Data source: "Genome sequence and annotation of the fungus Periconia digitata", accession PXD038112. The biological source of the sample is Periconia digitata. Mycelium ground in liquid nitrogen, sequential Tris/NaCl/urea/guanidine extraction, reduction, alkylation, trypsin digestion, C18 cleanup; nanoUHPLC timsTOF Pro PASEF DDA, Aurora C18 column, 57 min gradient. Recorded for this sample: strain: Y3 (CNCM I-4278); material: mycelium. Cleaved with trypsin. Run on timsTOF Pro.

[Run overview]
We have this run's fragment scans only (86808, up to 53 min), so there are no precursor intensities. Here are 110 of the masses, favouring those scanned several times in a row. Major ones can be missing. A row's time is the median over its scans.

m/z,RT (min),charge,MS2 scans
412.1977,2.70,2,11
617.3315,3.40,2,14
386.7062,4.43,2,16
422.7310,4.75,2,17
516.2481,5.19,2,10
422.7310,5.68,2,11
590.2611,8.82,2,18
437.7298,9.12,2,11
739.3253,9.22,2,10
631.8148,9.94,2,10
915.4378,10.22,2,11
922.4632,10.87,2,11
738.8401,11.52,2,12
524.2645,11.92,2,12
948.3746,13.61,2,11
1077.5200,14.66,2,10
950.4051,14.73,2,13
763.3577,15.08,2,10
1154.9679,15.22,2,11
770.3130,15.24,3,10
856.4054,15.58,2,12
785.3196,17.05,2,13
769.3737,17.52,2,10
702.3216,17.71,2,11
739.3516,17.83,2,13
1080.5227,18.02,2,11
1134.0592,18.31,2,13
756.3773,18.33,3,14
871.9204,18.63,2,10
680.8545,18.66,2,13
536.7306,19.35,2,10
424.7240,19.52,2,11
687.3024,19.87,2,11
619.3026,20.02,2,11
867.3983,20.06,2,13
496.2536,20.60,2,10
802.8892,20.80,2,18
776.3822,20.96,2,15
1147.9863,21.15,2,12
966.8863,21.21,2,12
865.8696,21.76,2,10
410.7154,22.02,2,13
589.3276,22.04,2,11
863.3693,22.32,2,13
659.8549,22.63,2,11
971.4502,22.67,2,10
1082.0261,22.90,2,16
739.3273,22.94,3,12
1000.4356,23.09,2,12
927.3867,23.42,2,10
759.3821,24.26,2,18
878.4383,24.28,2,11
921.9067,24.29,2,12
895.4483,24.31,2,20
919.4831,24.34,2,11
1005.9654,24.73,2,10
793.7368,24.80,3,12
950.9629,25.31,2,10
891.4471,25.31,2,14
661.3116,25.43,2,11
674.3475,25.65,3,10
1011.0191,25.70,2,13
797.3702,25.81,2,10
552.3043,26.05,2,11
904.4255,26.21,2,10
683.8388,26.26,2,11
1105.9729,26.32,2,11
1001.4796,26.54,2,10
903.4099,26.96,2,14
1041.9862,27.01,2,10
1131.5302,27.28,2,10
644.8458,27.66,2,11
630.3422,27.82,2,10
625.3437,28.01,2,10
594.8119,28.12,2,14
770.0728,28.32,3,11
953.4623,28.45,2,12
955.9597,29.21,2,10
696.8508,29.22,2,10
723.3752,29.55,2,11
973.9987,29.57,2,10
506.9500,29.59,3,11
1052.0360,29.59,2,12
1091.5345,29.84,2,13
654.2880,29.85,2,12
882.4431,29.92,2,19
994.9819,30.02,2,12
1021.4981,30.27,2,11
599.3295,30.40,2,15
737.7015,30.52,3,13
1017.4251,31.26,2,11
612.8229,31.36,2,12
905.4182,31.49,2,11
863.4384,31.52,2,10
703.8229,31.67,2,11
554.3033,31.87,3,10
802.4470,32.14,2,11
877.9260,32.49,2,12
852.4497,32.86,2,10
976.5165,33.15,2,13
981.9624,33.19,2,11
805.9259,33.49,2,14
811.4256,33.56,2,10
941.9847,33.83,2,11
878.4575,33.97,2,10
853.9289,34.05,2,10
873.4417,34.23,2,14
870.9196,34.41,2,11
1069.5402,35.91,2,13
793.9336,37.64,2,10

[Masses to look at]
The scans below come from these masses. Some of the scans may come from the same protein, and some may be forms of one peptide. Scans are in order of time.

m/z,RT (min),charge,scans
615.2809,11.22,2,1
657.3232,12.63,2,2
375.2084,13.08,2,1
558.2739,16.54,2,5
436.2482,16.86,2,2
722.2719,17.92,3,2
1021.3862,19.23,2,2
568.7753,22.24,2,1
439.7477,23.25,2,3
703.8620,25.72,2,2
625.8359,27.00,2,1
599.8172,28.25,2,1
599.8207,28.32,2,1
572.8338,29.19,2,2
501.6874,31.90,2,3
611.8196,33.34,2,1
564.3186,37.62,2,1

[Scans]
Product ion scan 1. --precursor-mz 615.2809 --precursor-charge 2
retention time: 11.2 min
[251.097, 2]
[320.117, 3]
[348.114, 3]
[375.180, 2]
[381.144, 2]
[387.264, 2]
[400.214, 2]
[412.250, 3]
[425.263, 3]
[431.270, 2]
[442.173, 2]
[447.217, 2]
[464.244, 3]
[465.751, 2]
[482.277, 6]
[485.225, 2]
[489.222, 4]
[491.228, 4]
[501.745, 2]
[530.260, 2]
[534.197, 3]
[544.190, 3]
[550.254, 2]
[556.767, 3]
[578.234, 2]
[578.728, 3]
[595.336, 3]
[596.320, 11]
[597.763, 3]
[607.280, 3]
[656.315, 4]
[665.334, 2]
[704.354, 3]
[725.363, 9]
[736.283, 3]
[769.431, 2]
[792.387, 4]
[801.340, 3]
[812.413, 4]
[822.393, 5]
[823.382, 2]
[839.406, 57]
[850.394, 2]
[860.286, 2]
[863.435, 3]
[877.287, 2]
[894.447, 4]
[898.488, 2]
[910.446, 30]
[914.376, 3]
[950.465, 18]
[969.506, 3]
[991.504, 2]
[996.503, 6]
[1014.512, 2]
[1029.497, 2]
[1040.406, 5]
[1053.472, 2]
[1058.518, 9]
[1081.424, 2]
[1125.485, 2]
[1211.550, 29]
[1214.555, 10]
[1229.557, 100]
Identified fragments: 425.263 = y3 +HLR; 482.277 = y4 +G; 596.320 = y5 +N; 725.363 = y6 +E; 839.406 = y7 +N; 910.446 = y8 +A; 320.117 = b3 +DGF; 822.393 = y7-NH3; 447.217 = y8-NH3 2+; 1229.557 = precursor
Assignment: DGFANENGHLR [99%]
From: Sec23/Sec24 family protein (PDIGIT_LOCUS8010, A0A9W4UEX1)

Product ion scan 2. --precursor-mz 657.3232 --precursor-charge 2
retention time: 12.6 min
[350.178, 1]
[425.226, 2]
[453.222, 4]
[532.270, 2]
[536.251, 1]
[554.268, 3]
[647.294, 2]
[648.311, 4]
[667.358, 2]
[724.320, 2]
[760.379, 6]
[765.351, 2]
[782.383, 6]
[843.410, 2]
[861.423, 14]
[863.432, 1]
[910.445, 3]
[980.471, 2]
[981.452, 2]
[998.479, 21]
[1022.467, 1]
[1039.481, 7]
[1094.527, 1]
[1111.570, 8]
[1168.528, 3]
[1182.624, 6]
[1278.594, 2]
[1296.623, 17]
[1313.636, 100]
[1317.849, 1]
Identified fragments: 532.270 = y4; 647.294 = y5 +D; 760.379 = y6 +L; 861.423 = y7 +T; 998.479 = y8 +H; 1111.570 = y9 +L; 1182.624 = y10 +A; 453.222 = b4; 554.268 = b5 +T; 667.358 = b6 +L; 782.383 = b7 +D; 910.445 = b8 +Q; 1039.481 = b9 +E; 843.410 = y7-H2O; 980.471 = y8-H2O; 981.452 = y8-NH3; 1094.527 = y9-NH3; 1022.467 = b9-NH3; 648.311 = precursor-H2O 2+; 1313.636 = precursor
Assignment: MALHTLDQEQK [99%]
From: Pru domain-containing protein (PDIGIT_LOCUS1942, A0A9W4U5U0)

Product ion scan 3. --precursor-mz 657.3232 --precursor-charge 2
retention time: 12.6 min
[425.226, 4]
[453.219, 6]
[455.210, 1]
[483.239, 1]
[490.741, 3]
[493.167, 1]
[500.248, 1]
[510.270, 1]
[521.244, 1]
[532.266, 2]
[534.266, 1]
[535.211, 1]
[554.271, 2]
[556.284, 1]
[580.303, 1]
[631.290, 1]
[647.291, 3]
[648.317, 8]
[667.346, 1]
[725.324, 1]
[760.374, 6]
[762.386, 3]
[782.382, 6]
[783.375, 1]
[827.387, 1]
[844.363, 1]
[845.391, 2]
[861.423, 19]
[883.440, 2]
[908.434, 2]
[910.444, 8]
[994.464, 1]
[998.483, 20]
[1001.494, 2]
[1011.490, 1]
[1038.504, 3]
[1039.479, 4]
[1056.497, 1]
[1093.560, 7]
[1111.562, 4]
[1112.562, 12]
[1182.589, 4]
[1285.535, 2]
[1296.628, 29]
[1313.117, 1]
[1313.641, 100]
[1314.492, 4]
The same precursor as scan 2 and at about the same time. Recurring here: that scan's b8, b9, y4, y5, y6, y7, y8 and y9.
Identified fragments: 532.266 = y4; 647.291 = y5 +D; 760.374 = y6 +L; 861.423 = y7 +T; 998.483 = y8 +H; 1111.562 = y9 +L; 556.284 = y9 2+; 1182.589 = y10 +A; 453.219 = b4; 554.271 = b5 +T; 667.346 = b6 +L; 782.382 = b7 +D; 910.444 = b8 +Q; 1039.479 = b9 +E; 490.741 = y8-H2O 2+; 1093.560 = y9-H2O; 425.226 = a4; 648.317 = precursor-H2O 2+; 1313.641 = precursor
Assignment: MALHTLDQEQK [99%]
From: Pru domain-containing protein (PDIGIT_LOCUS1942, A0A9W4U5U0)

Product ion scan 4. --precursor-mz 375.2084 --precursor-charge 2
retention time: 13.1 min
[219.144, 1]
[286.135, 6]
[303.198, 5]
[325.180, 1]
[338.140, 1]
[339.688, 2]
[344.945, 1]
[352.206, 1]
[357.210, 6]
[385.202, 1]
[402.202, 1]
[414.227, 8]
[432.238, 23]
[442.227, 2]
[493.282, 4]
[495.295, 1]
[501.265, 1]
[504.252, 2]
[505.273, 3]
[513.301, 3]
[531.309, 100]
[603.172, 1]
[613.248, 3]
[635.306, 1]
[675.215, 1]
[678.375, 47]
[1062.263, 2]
Identified fragments: 303.198 = y3 +GVK; 432.238 = y4 +E; 531.309 = y5 +V; 678.375 = y6 +F; 339.688 = y6 2+; 504.252 = b5; 414.227 = y4-H2O; 513.301 = y5-H2O; 286.135 = internal VEG; 385.202 = internal VEGV
Assignment: AFVEGVK [95%]
From: Pru domain-containing protein (PDIGIT_LOCUS1942, A0A9W4U5U0)

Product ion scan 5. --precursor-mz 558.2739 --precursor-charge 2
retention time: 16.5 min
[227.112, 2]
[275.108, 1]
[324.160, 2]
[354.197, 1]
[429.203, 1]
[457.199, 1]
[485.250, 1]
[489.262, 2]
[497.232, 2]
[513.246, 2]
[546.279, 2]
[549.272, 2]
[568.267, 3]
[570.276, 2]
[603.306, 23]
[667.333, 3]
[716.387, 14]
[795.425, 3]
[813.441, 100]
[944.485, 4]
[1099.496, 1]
Identified fragments: 489.262 = y5; 546.279 = y6 +G; 603.306 = y7 +G; 716.387 = y8 +L; 813.441 = y9 +P; 944.485 = y10 +M; 513.246 = b6; 570.276 = b7 +G; 795.425 = y9-H2O; 485.250 = a6; 549.272 = precursor-H2O 2+; 497.232 = internal PLGGGD
Assignment: GGGMPLGGGDAVK [99%]
From: Pru domain-containing protein (PDIGIT_LOCUS1942, A0A9W4U5U0)

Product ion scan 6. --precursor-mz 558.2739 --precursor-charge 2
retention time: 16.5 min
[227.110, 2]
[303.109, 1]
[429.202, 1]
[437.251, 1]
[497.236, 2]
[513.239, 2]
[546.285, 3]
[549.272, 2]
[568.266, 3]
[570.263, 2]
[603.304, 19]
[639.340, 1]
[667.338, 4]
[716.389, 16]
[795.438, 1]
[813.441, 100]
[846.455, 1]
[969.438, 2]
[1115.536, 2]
Same precursor as scan 5 and at about the same time. Recurring here: that scan's b6, b7, y6, y7, y8 and y9.
Identified fragments: 546.285 = y6; 603.304 = y7 +G; 716.389 = y8 +L; 813.441 = y9 +P; 303.109 = b4; 513.239 = b6 +PL; 570.263 = b7 +G; 969.438 = b12; 795.438 = y9-H2O; 549.272 = precursor-H2O 2+; 1115.536 = precursor
Assignment: GGGMPLGGGDAVK [90%]
From: Pru domain-containing protein (PDIGIT_LOCUS1942, A0A9W4U5U0)

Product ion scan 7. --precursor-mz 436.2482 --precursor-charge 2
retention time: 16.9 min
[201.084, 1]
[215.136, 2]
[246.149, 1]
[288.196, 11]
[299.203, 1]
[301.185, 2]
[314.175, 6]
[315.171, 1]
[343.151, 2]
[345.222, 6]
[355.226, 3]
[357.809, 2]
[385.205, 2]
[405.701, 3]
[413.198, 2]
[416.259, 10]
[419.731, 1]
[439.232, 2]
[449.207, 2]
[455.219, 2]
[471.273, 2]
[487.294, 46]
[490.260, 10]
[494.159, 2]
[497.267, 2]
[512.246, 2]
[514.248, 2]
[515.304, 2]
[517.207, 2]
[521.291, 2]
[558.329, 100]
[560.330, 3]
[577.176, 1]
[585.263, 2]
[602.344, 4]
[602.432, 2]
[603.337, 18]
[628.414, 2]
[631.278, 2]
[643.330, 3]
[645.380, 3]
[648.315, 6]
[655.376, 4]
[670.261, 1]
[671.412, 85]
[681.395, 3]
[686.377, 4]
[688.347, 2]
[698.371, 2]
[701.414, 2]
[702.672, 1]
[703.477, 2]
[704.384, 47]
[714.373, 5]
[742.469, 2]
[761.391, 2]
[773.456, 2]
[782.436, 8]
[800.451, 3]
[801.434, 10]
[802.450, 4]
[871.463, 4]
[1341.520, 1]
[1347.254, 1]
Identified fragments: 345.222 = y3 +IGR; 416.259 = y4 +A; 487.294 = y5 +A; 558.329 = y6 +A; 671.412 = y7 +L; 800.451 = y8 +E; 201.084 = b2 +AE; 385.205 = b4 +LA; 782.436 = y8-H2O
Assignment: AELAAAIGR [99%]
From: Pru domain-containing protein (PDIGIT_LOCUS1942, A0A9W4U5U0)

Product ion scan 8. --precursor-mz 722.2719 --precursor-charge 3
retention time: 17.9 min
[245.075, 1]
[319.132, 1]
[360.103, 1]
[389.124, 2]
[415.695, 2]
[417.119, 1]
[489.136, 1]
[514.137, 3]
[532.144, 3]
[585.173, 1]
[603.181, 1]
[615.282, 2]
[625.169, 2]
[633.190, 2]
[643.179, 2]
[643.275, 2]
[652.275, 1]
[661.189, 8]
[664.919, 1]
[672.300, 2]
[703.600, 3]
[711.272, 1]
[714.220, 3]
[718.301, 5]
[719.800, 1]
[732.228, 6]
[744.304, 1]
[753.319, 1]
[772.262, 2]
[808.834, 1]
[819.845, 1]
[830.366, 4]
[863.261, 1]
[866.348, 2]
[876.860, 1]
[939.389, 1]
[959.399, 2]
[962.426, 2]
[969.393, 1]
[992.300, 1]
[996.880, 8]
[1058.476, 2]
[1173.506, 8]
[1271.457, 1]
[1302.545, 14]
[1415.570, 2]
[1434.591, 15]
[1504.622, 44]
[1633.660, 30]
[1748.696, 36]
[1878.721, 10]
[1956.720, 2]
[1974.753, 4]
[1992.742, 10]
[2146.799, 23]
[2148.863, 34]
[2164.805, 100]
Identified fragments: 615.282 = y5; 672.300 = y6 +G; 830.366 = y8 +GT; 415.695 = y8 2+; 959.399 = y9 +E; 1058.476 = y10 +V; 1173.506 = y11 +D; 1302.545 = y12 +E; 1504.622 = y14 +AM; 1633.660 = y15 +E; 1748.696 = y16 +D; 939.389 = y17 2+ +E; 1992.742 = y18 +D; 996.880 = y18 2+; 664.919 = y18 3+; 417.119 = b4; 532.144 = b5 +D; 661.189 = b6 +E; 732.228 = b7 +A; 863.261 = b8 +M; 992.300 = b9 +E; 643.275 = y12-NH3 2+; 1415.570 = y13-H2O; 744.304 = y14-NH3 2+; 808.834 = y15-NH3 2+; 866.348 = y16-NH3 2+; 1974.753 = y18-H2O; 514.137 = b5-H2O; 643.179 = b6-H2O; 714.220 = b7-H2O; 389.124 = a4; 633.190 = a6; 2164.805 = precursor; 245.075 = internal DE; 360.103 = internal DDE
Assignment: GDDEDEAMEDVEGTGHSTDR [99%]
From: Pru domain-containing protein (PDIGIT_LOCUS1942, A0A9W4U5U0)

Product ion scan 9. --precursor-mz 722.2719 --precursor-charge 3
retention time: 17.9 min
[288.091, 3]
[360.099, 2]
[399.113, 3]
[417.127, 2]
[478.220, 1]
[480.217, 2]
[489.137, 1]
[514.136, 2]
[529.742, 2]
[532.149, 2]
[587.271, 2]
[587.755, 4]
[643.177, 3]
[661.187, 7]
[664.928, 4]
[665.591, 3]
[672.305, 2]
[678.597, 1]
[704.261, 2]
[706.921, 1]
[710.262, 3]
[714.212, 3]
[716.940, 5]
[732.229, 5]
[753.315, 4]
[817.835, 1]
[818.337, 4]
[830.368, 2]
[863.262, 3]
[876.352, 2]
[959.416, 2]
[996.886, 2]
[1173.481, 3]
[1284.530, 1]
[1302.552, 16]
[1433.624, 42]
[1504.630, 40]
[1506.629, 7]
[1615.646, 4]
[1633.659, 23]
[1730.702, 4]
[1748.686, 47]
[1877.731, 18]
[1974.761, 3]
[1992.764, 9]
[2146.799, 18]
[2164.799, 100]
The same precursor as scan 8 and at about the same time. Recurring here: that scan's y9, y12, y14, y15, y16, y18, y18 2+ and y18 3+.
Identified fragments: 478.220 = y4; 672.305 = y6 +GH; 830.368 = y8 +GT; 959.416 = y9 +E; 480.217 = y9 2+; 529.742 = y10 2+ +V; 587.271 = y11 2+ +D; 1302.552 = y12 +E; 1433.624 = y13 +M; 1504.630 = y14 +A; 1633.659 = y15 +E; 1748.686 = y16 +D; 1877.731 = y17 +E; 1992.764 = y18 +D; 996.886 = y18 2+; 664.928 = y18 3+; 417.127 = b4; 532.149 = b5 +D; 661.187 = b6 +E; 732.229 = b7 +A; 863.262 = b8 +M; 1284.530 = y12-H2O; 1615.646 = y15-H2O; 1730.702 = y16-H2O; 1974.761 = y18-H2O; 399.113 = b4-H2O; 514.136 = b5-H2O; 643.177 = b6-H2O; 714.212 = b7-H2O; 2164.799 = precursor
Assignment: GDDEDEAMEDVEGTGHSTDR [99%]
From: Pru domain-containing protein (PDIGIT_LOCUS1942, A0A9W4U5U0)

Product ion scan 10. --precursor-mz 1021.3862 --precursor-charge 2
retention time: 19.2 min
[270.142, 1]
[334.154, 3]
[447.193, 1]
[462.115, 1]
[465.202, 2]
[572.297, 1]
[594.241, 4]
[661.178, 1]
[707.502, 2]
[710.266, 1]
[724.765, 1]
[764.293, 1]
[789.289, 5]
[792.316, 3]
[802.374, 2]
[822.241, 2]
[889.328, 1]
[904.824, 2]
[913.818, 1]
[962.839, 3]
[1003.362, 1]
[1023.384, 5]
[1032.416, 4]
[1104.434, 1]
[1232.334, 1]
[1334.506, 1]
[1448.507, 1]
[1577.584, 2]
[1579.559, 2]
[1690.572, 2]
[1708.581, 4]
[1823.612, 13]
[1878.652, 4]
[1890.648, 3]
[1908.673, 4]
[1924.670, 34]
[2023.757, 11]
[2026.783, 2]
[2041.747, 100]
Identified fragments: 334.154 = y3 +DTV; 465.202 = y4 +M; 594.241 = y5 +E; 572.297 = b5; 1032.416 = b9; 1448.507 = b13; 724.765 = b13 2+; 1577.584 = b14 +E; 789.289 = b14 2+; 1708.581 = b15 +M; 1823.612 = b16 +D; 1924.670 = b17 +T; 962.839 = b17 2+; 447.193 = y4-H2O; 1690.572 = b15-H2O; 2041.747 = precursor
Assignment: KTVENDDDDADDDEMDTV [85%]; alternatively something unlisted [15%]
From: Pru domain-containing protein (PDIGIT_LOCUS1942, A0A9W4U5U0)

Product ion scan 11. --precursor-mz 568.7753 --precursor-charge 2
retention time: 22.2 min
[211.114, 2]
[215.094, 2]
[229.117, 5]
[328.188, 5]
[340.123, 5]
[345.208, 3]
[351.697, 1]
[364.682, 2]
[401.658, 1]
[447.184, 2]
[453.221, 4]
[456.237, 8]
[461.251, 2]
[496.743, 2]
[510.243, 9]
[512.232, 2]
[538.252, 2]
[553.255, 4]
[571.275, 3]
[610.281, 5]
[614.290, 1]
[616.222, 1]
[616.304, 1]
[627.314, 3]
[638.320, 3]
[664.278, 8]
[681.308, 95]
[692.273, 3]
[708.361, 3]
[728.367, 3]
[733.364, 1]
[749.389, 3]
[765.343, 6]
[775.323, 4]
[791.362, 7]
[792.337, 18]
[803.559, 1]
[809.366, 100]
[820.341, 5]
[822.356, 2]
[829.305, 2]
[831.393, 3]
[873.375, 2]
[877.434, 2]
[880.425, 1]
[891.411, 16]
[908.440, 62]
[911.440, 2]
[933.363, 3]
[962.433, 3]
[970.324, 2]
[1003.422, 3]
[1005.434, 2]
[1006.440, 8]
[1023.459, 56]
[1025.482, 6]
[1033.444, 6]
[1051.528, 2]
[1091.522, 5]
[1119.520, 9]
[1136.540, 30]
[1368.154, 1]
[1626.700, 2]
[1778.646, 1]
Identified fragments: 453.221 = y3 +FMR; 510.243 = y4 +G; 681.308 = y6 +NG; 809.366 = y7 +Q; 908.440 = y8 +V; 1023.459 = y9 +D; 512.232 = y9 2+; 229.117 = b2 +ID; 328.188 = b3 +V; 456.237 = b4 +Q; 627.314 = b6 +NG; 831.393 = b8 +GF; 962.433 = b9 +M; 664.278 = y6-NH3; 792.337 = y7-NH3; 891.411 = y8-NH3; 1005.434 = y9-H2O; 1006.440 = y9-NH3; 553.255 = b5-NH3; 610.281 = b6-NH3; 1136.540 = precursor
Assignment: IDVQNGGFMR [99%]
From: Pru domain-containing protein (PDIGIT_LOCUS1942, A0A9W4U5U0)

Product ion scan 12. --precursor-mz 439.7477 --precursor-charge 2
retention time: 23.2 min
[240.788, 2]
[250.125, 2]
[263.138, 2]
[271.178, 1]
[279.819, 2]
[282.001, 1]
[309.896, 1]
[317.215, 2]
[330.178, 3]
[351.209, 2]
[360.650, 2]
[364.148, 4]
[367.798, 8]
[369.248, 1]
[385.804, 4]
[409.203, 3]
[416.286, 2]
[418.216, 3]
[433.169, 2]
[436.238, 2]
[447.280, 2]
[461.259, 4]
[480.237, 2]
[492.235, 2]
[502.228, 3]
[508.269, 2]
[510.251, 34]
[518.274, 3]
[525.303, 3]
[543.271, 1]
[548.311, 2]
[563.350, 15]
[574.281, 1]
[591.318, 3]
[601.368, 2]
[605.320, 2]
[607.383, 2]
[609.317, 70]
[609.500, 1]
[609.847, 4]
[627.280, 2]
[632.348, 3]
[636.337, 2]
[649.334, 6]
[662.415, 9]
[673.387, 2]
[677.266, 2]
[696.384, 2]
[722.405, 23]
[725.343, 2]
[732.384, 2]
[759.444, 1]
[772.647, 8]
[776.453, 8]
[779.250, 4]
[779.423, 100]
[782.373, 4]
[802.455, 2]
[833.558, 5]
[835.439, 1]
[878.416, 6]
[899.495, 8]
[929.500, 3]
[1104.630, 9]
Identified fragments: 409.203 = y3 +FDK; 510.251 = y4 +T; 609.317 = y5 +V; 722.405 = y6 +I; 779.423 = y7 +G; 369.248 = b4; 732.384 = b7 +TFD; 492.235 = y4-H2O; 591.318 = y5-H2O; 364.148 = internal TFD
Assignment: VGIVTFDK [99%]
From: Sec23/Sec24 family protein (PDIGIT_LOCUS8010, A0A9W4UEX1)

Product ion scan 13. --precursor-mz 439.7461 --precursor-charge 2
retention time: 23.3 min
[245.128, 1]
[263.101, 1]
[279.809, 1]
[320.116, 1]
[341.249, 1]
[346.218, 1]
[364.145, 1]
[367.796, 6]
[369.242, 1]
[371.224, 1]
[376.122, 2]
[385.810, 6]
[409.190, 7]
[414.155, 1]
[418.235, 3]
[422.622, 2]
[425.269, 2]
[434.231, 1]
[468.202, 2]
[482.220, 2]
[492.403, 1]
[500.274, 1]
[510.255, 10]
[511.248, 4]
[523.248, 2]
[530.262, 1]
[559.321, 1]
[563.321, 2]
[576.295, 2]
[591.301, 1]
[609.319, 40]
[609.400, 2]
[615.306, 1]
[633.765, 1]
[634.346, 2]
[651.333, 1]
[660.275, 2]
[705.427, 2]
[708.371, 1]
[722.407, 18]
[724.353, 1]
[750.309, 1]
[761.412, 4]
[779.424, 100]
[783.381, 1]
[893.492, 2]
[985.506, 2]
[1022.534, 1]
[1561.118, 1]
Same precursor as scan 12 and at about the same time. Shared peaks include scan 12's y4, y5, y6 and y7.
Identified fragments: 510.255 = y4; 609.319 = y5 +V; 722.407 = y6 +I; 779.424 = y7 +G; 761.412 = y7-H2O; 263.101 = internal FD
Assignment: VGIVTFDK [98%]
From: Sec23/Sec24 family protein (PDIGIT_LOCUS8010, A0A9W4UEX1)

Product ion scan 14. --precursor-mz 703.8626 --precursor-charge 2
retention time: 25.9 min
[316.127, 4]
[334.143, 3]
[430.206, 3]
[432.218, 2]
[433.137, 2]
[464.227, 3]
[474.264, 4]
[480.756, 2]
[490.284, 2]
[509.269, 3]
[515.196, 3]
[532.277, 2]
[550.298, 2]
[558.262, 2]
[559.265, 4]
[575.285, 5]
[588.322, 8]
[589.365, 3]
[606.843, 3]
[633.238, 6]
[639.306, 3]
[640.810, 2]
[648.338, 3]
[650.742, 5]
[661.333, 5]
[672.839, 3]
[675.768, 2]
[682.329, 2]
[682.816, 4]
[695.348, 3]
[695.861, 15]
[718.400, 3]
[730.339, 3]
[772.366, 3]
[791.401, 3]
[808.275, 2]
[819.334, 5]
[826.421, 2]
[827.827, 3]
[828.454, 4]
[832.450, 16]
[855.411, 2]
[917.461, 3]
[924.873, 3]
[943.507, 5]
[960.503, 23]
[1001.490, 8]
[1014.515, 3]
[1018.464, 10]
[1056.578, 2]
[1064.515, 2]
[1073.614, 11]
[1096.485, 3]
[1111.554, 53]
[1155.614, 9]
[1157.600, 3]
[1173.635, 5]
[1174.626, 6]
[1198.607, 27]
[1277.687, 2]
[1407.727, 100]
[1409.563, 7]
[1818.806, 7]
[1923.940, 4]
Identified fragments: 589.365 = y5; 718.400 = y6 +E; 832.450 = y7 +N; 960.503 = y8 +Q; 480.756 = y8 2+; 1073.614 = y9 +L; 1174.626 = y10 +T; 334.143 = b3 +MTT; 575.285 = b5 +LQ; 1056.578 = y9-NH3; 1157.600 = y10-NH3; 316.127 = b3-H2O; 558.262 = b5-NH3; 695.348 = precursor-NH3 2+
Assignment: MTTLQNEVTTLR [99%]
From: C2H2-type domain-containing protein (PDIGIT_LOCUS14679, A0A9W4XZ65)

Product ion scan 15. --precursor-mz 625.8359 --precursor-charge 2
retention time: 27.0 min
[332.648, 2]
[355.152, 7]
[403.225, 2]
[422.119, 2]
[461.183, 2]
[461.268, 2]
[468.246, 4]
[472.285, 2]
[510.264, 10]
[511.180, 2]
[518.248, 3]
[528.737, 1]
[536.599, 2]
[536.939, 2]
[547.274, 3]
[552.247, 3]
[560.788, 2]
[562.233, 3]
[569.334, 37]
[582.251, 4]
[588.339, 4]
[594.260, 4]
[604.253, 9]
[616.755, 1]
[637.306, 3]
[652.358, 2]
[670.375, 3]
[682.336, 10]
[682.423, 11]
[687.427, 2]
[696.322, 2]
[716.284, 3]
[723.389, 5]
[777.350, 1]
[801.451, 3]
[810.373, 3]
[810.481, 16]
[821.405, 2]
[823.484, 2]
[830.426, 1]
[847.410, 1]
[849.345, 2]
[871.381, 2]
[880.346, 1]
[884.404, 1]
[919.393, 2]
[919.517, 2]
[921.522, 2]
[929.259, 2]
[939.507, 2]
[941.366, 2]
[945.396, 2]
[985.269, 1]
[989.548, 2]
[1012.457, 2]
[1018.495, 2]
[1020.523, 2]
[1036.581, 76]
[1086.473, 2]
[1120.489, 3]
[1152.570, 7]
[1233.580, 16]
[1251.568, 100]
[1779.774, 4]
Identified fragments: 472.285 = y4; 569.334 = y5 +P; 682.423 = y6 +I; 810.481 = y7 +Q; 939.507 = y8 +E; 1036.581 = y9 +P; 682.336 = b6; 921.522 = y8-H2O; 461.268 = y8-H2O 2+; 468.246 = internal PEQI
Assignment: VDPEQIPSIPR [99%]
From: Sec23/Sec24 family protein (PDIGIT_LOCUS8010, A0A9W4UEX1)

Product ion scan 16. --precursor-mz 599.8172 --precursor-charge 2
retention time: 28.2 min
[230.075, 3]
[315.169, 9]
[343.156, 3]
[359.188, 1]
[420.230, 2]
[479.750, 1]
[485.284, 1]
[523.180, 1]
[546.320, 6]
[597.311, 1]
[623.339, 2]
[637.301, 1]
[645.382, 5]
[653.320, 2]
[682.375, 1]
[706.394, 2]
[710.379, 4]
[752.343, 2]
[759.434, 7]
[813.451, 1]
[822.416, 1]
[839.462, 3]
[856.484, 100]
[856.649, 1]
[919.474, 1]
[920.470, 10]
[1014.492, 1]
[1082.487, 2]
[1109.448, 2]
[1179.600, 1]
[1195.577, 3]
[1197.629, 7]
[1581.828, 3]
Identified fragments: 546.320 = y5; 645.382 = y6 +V; 759.434 = y7 +N; 856.484 = y8 +P; 485.284 = y9 2+ +L; 230.075 = b3 +DGG; 343.156 = b4 +L; 653.320 = b7 +PNV; 839.462 = y8-NH3; 420.230 = y8-NH3 2+
Assignment: DGGLPNVSQALK [90%]
From: Pru domain-containing protein (PDIGIT_LOCUS1942, A0A9W4U5U0)

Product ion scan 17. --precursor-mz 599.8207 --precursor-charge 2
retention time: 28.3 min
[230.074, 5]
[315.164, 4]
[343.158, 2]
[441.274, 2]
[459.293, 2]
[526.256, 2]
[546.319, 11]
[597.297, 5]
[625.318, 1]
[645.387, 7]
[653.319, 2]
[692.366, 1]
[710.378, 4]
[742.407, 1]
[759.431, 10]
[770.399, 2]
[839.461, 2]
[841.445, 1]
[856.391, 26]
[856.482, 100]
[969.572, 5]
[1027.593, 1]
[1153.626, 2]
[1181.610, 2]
Same precursor as scan 16 and at about the same time. The peaks in common include scan 16's b3, b4, b7, y5, y6, y7 and y8.
Identified fragments: 459.293 = y4; 546.319 = y5 +S; 645.387 = y6 +V; 759.431 = y7 +N; 856.482 = y8 +P; 969.572 = y9 +L; 230.074 = b3 +DGG; 343.158 = b4 +L; 653.319 = b7 +PNV; 742.407 = y7-NH3; 839.461 = y8-NH3; 315.164 = a4; 526.256 = internal PNVSQ; 597.297 = internal PNVSQA
Assignment: DGGLPNVSQALK [99%]
From: Pru domain-containing protein (PDIGIT_LOCUS1942, A0A9W4U5U0)

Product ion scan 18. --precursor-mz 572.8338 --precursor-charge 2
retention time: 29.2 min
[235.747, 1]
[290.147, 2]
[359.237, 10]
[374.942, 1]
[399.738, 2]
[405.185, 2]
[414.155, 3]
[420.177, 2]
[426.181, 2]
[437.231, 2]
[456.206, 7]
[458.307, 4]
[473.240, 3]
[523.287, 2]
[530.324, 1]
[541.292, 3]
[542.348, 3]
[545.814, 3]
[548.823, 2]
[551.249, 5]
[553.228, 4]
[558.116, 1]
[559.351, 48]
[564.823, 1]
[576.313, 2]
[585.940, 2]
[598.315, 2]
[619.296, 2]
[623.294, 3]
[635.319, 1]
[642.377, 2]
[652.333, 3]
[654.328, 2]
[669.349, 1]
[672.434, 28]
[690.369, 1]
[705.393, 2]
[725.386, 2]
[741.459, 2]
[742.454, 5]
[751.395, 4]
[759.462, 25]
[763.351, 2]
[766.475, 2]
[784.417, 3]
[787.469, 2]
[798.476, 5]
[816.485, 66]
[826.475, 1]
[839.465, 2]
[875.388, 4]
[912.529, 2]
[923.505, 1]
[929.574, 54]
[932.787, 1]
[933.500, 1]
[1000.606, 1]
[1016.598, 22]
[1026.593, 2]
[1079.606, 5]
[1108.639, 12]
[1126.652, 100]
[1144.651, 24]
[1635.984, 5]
Identified fragments: 359.237 = y3 +ALR; 458.307 = y4 +V; 559.351 = y5 +T; 672.434 = y6 +L; 759.462 = y7 +S; 816.485 = y8 +G; 929.574 = y9 +L; 1016.598 = y10 +S; 741.459 = y7-H2O; 798.476 = y8-H2O; 399.738 = y8-H2O 2+; 912.529 = y9-NH3; 456.206 = b5-NH3; 669.349 = b7-H2O; 839.465 = b9-H2O; 1144.651 = precursor
Assignment: QSLGSLTVALR [99%]
From: Pru domain-containing protein (PDIGIT_LOCUS1942, A0A9W4U5U0)

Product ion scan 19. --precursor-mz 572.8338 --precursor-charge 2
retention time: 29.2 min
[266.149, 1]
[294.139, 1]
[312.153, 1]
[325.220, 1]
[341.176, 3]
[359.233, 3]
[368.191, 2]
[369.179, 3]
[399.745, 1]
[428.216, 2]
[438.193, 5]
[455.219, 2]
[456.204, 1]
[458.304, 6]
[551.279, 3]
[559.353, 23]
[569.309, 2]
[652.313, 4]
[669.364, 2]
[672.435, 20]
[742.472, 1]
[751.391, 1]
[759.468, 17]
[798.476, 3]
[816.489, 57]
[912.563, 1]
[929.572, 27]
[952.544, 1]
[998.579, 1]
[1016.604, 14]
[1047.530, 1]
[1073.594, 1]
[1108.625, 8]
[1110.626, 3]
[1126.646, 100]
Same precursor as scan 18 and at about the same time. Shared peaks include that scan's y4, y5, y6, y7, y8, y9 and y10.
Identified fragments: 458.304 = y4; 559.353 = y5 +T; 672.435 = y6 +L; 759.468 = y7 +S; 816.489 = y8 +G; 929.572 = y9 +L; 1016.604 = y10 +S; 798.476 = y8-H2O; 399.745 = y8-H2O 2+; 312.153 = b3-NH3; 368.191 = b4-H2O; 369.179 = b4-NH3; 455.219 = b5-H2O; 456.204 = b5-NH3; 952.544 = b10-H2O
Assignment: QSLGSLTVALR [99%]
From: Pru domain-containing protein (PDIGIT_LOCUS1942, A0A9W4U5U0)

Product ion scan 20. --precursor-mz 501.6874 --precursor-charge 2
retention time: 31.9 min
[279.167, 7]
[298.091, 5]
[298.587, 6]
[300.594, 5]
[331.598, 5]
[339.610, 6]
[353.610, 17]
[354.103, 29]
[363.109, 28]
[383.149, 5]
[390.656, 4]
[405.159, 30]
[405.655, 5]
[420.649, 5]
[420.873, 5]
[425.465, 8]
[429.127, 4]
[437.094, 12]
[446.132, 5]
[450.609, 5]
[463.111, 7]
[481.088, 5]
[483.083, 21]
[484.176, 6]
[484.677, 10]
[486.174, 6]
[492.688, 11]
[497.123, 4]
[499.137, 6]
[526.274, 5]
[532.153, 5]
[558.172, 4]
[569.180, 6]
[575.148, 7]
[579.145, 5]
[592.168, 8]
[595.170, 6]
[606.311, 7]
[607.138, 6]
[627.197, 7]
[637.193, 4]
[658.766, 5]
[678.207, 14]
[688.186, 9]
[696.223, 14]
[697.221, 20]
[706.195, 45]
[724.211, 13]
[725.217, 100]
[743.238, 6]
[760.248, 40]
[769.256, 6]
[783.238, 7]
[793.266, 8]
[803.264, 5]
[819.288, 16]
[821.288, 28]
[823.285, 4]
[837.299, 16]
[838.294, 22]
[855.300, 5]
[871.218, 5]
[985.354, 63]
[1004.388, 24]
Identified fragments: no assignments
Assignment: no peptide assigned

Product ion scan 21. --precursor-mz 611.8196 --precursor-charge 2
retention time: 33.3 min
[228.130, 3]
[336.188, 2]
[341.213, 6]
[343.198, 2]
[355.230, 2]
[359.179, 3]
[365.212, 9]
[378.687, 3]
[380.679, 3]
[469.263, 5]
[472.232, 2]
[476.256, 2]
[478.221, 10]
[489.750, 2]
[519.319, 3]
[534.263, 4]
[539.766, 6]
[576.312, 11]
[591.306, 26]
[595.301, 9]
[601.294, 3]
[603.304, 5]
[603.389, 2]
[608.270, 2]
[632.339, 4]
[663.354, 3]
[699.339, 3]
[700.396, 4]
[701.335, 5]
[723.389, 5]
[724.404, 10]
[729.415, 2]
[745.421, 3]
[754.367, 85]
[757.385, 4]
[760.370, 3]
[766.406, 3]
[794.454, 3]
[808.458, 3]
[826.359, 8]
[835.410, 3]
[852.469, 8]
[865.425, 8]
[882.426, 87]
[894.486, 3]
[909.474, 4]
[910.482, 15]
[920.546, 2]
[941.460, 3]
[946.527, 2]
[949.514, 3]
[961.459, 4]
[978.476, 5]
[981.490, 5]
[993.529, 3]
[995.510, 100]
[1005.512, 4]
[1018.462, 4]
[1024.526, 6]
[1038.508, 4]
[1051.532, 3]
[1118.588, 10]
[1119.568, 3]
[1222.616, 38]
Identified fragments: 478.221 = y4; 591.306 = y5 +L; 754.367 = y6 +Y; 882.426 = y7 +Q; 995.510 = y8 +L; 228.130 = b2 +NI; 341.213 = b3 +L; 632.339 = b5 +QY; 745.421 = b6 +L; 978.476 = y8-NH3; 489.750 = y8-NH3 2+; 603.304 = precursor-NH3 2+; 355.230 = internal ILQ
Assignment: NILQYLESSR [99%]
From: Sec23/Sec24 family protein (PDIGIT_LOCUS8010, A0A9W4UEX1)

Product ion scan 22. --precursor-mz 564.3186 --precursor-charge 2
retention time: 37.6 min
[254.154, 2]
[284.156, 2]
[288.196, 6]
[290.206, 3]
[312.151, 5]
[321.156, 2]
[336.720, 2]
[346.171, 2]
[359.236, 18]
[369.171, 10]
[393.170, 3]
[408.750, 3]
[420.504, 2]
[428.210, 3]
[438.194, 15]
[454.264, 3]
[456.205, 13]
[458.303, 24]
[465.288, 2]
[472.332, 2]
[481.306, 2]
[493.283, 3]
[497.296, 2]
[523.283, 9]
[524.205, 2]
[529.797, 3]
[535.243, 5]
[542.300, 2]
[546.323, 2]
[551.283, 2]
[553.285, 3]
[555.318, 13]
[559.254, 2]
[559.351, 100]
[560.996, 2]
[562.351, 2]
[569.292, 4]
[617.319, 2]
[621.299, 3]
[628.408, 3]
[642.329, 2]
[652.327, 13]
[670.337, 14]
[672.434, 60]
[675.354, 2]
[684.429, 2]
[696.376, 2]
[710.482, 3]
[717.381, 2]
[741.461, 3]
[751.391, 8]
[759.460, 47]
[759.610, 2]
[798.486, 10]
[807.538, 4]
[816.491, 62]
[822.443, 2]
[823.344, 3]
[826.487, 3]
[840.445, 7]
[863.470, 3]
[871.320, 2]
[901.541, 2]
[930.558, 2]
Compared with scan 18, the neutral mass is about 17.03 Da lighter. Shared peaks include scan 18's y3, y4, y5, y6, y7 and y8.
Identified fragments: 288.196 = y2 +LR; 359.236 = y3 +A; 458.303 = y4 +V; 559.351 = y5 +T; 672.434 = y6 +L; 336.720 = y6 2+; 759.460 = y7 +S; 816.491 = y8 +G; 408.750 = y8 2+; 465.288 = y9 2+ +L; 312.151 = b3 +(pyro)-QSL; 369.171 = b4 +G; 456.205 = b5 +S; 569.292 = b6 +L; 670.337 = b7 +T; 840.445 = b9 +VA; 741.461 = y7-H2O; 798.486 = y8-H2O; 438.194 = b5-H2O; 551.283 = b6-H2O; 652.327 = b7-H2O; 751.391 = b8-H2O; 822.443 = b9-H2O; 284.156 = a3; 428.210 = a5; 555.318 = precursor-H2O 2+
Assignment: (pyro)-QSLGSLTVALR [99%]
From: Pru domain-containing protein (PDIGIT_LOCUS1942, A0A9W4U5U0)

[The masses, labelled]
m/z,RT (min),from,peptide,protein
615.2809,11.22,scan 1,DGFANENGHLR,Sec23/Sec24 family protein (A0A9W4UEX1)
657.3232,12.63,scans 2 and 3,MALHTLDQEQK,Pru domain-containing protein (A0A9W4U5U0)
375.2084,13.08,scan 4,AFVEGVK,Pru domain-containing protein (A0A9W4U5U0)
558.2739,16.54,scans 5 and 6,GGGMPLGGGDAVK,Pru domain-containing protein (A0A9W4U5U0)
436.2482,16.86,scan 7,AELAAAIGR,Pru domain-containing protein (A0A9W4U5U0)
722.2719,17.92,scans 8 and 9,GDDEDEAMEDVEGTGHSTDR,Pru domain-containing protein (A0A9W4U5U0)
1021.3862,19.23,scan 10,KTVENDDDDADDDEMDTV,Pru domain-containing protein (A0A9W4U5U0)
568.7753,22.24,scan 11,IDVQNGGFMR,Pru domain-containing protein (A0A9W4U5U0)
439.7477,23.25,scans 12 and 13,VGIVTFDK,Sec23/Sec24 family protein (A0A9W4UEX1)
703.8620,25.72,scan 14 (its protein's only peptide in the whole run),MTTLQNEVTTLR,C2H2-type domain-containing protein (A0A9W4XZ65) (rests on one peptide)
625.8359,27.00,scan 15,VDPEQIPSIPR,Sec23/Sec24 family protein (A0A9W4UEX1)
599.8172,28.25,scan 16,DGGLPNVSQALK,Pru domain-containing protein (A0A9W4U5U0)
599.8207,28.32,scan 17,DGGLPNVSQALK,Pru domain-containing protein (A0A9W4U5U0)
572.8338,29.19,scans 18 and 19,QSLGSLTVALR,Pru domain-containing protein (A0A9W4U5U0)
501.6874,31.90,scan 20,unknown,-
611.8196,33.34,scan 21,NILQYLESSR,Sec23/Sec24 family protein (A0A9W4UEX1)
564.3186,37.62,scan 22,(pyro)-QSLGSLTVALR,Pru domain-containing protein (A0A9W4U5U0)

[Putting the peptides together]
- Scans 1, 12, 13, 15 and 21: 4 peptides of Sec23/Sec24 family protein (PDIGIT_LOCUS8010, A0A9W4UEX1). These scans cover residues 194-204, 424-431, 839-849 and 922-931 of its 1008 residues.
- Scans 2, 3, 4, 5, 6, 7, 8, 9, 10, 11, 16, 17, 18, 19 and 22: 9 peptides of Pru domain-containing protein (PDIGIT_LOCUS1942, A0A9W4U5U0). These scans cover residues 149-177, 304-314 and 329-399 of its 399 residues.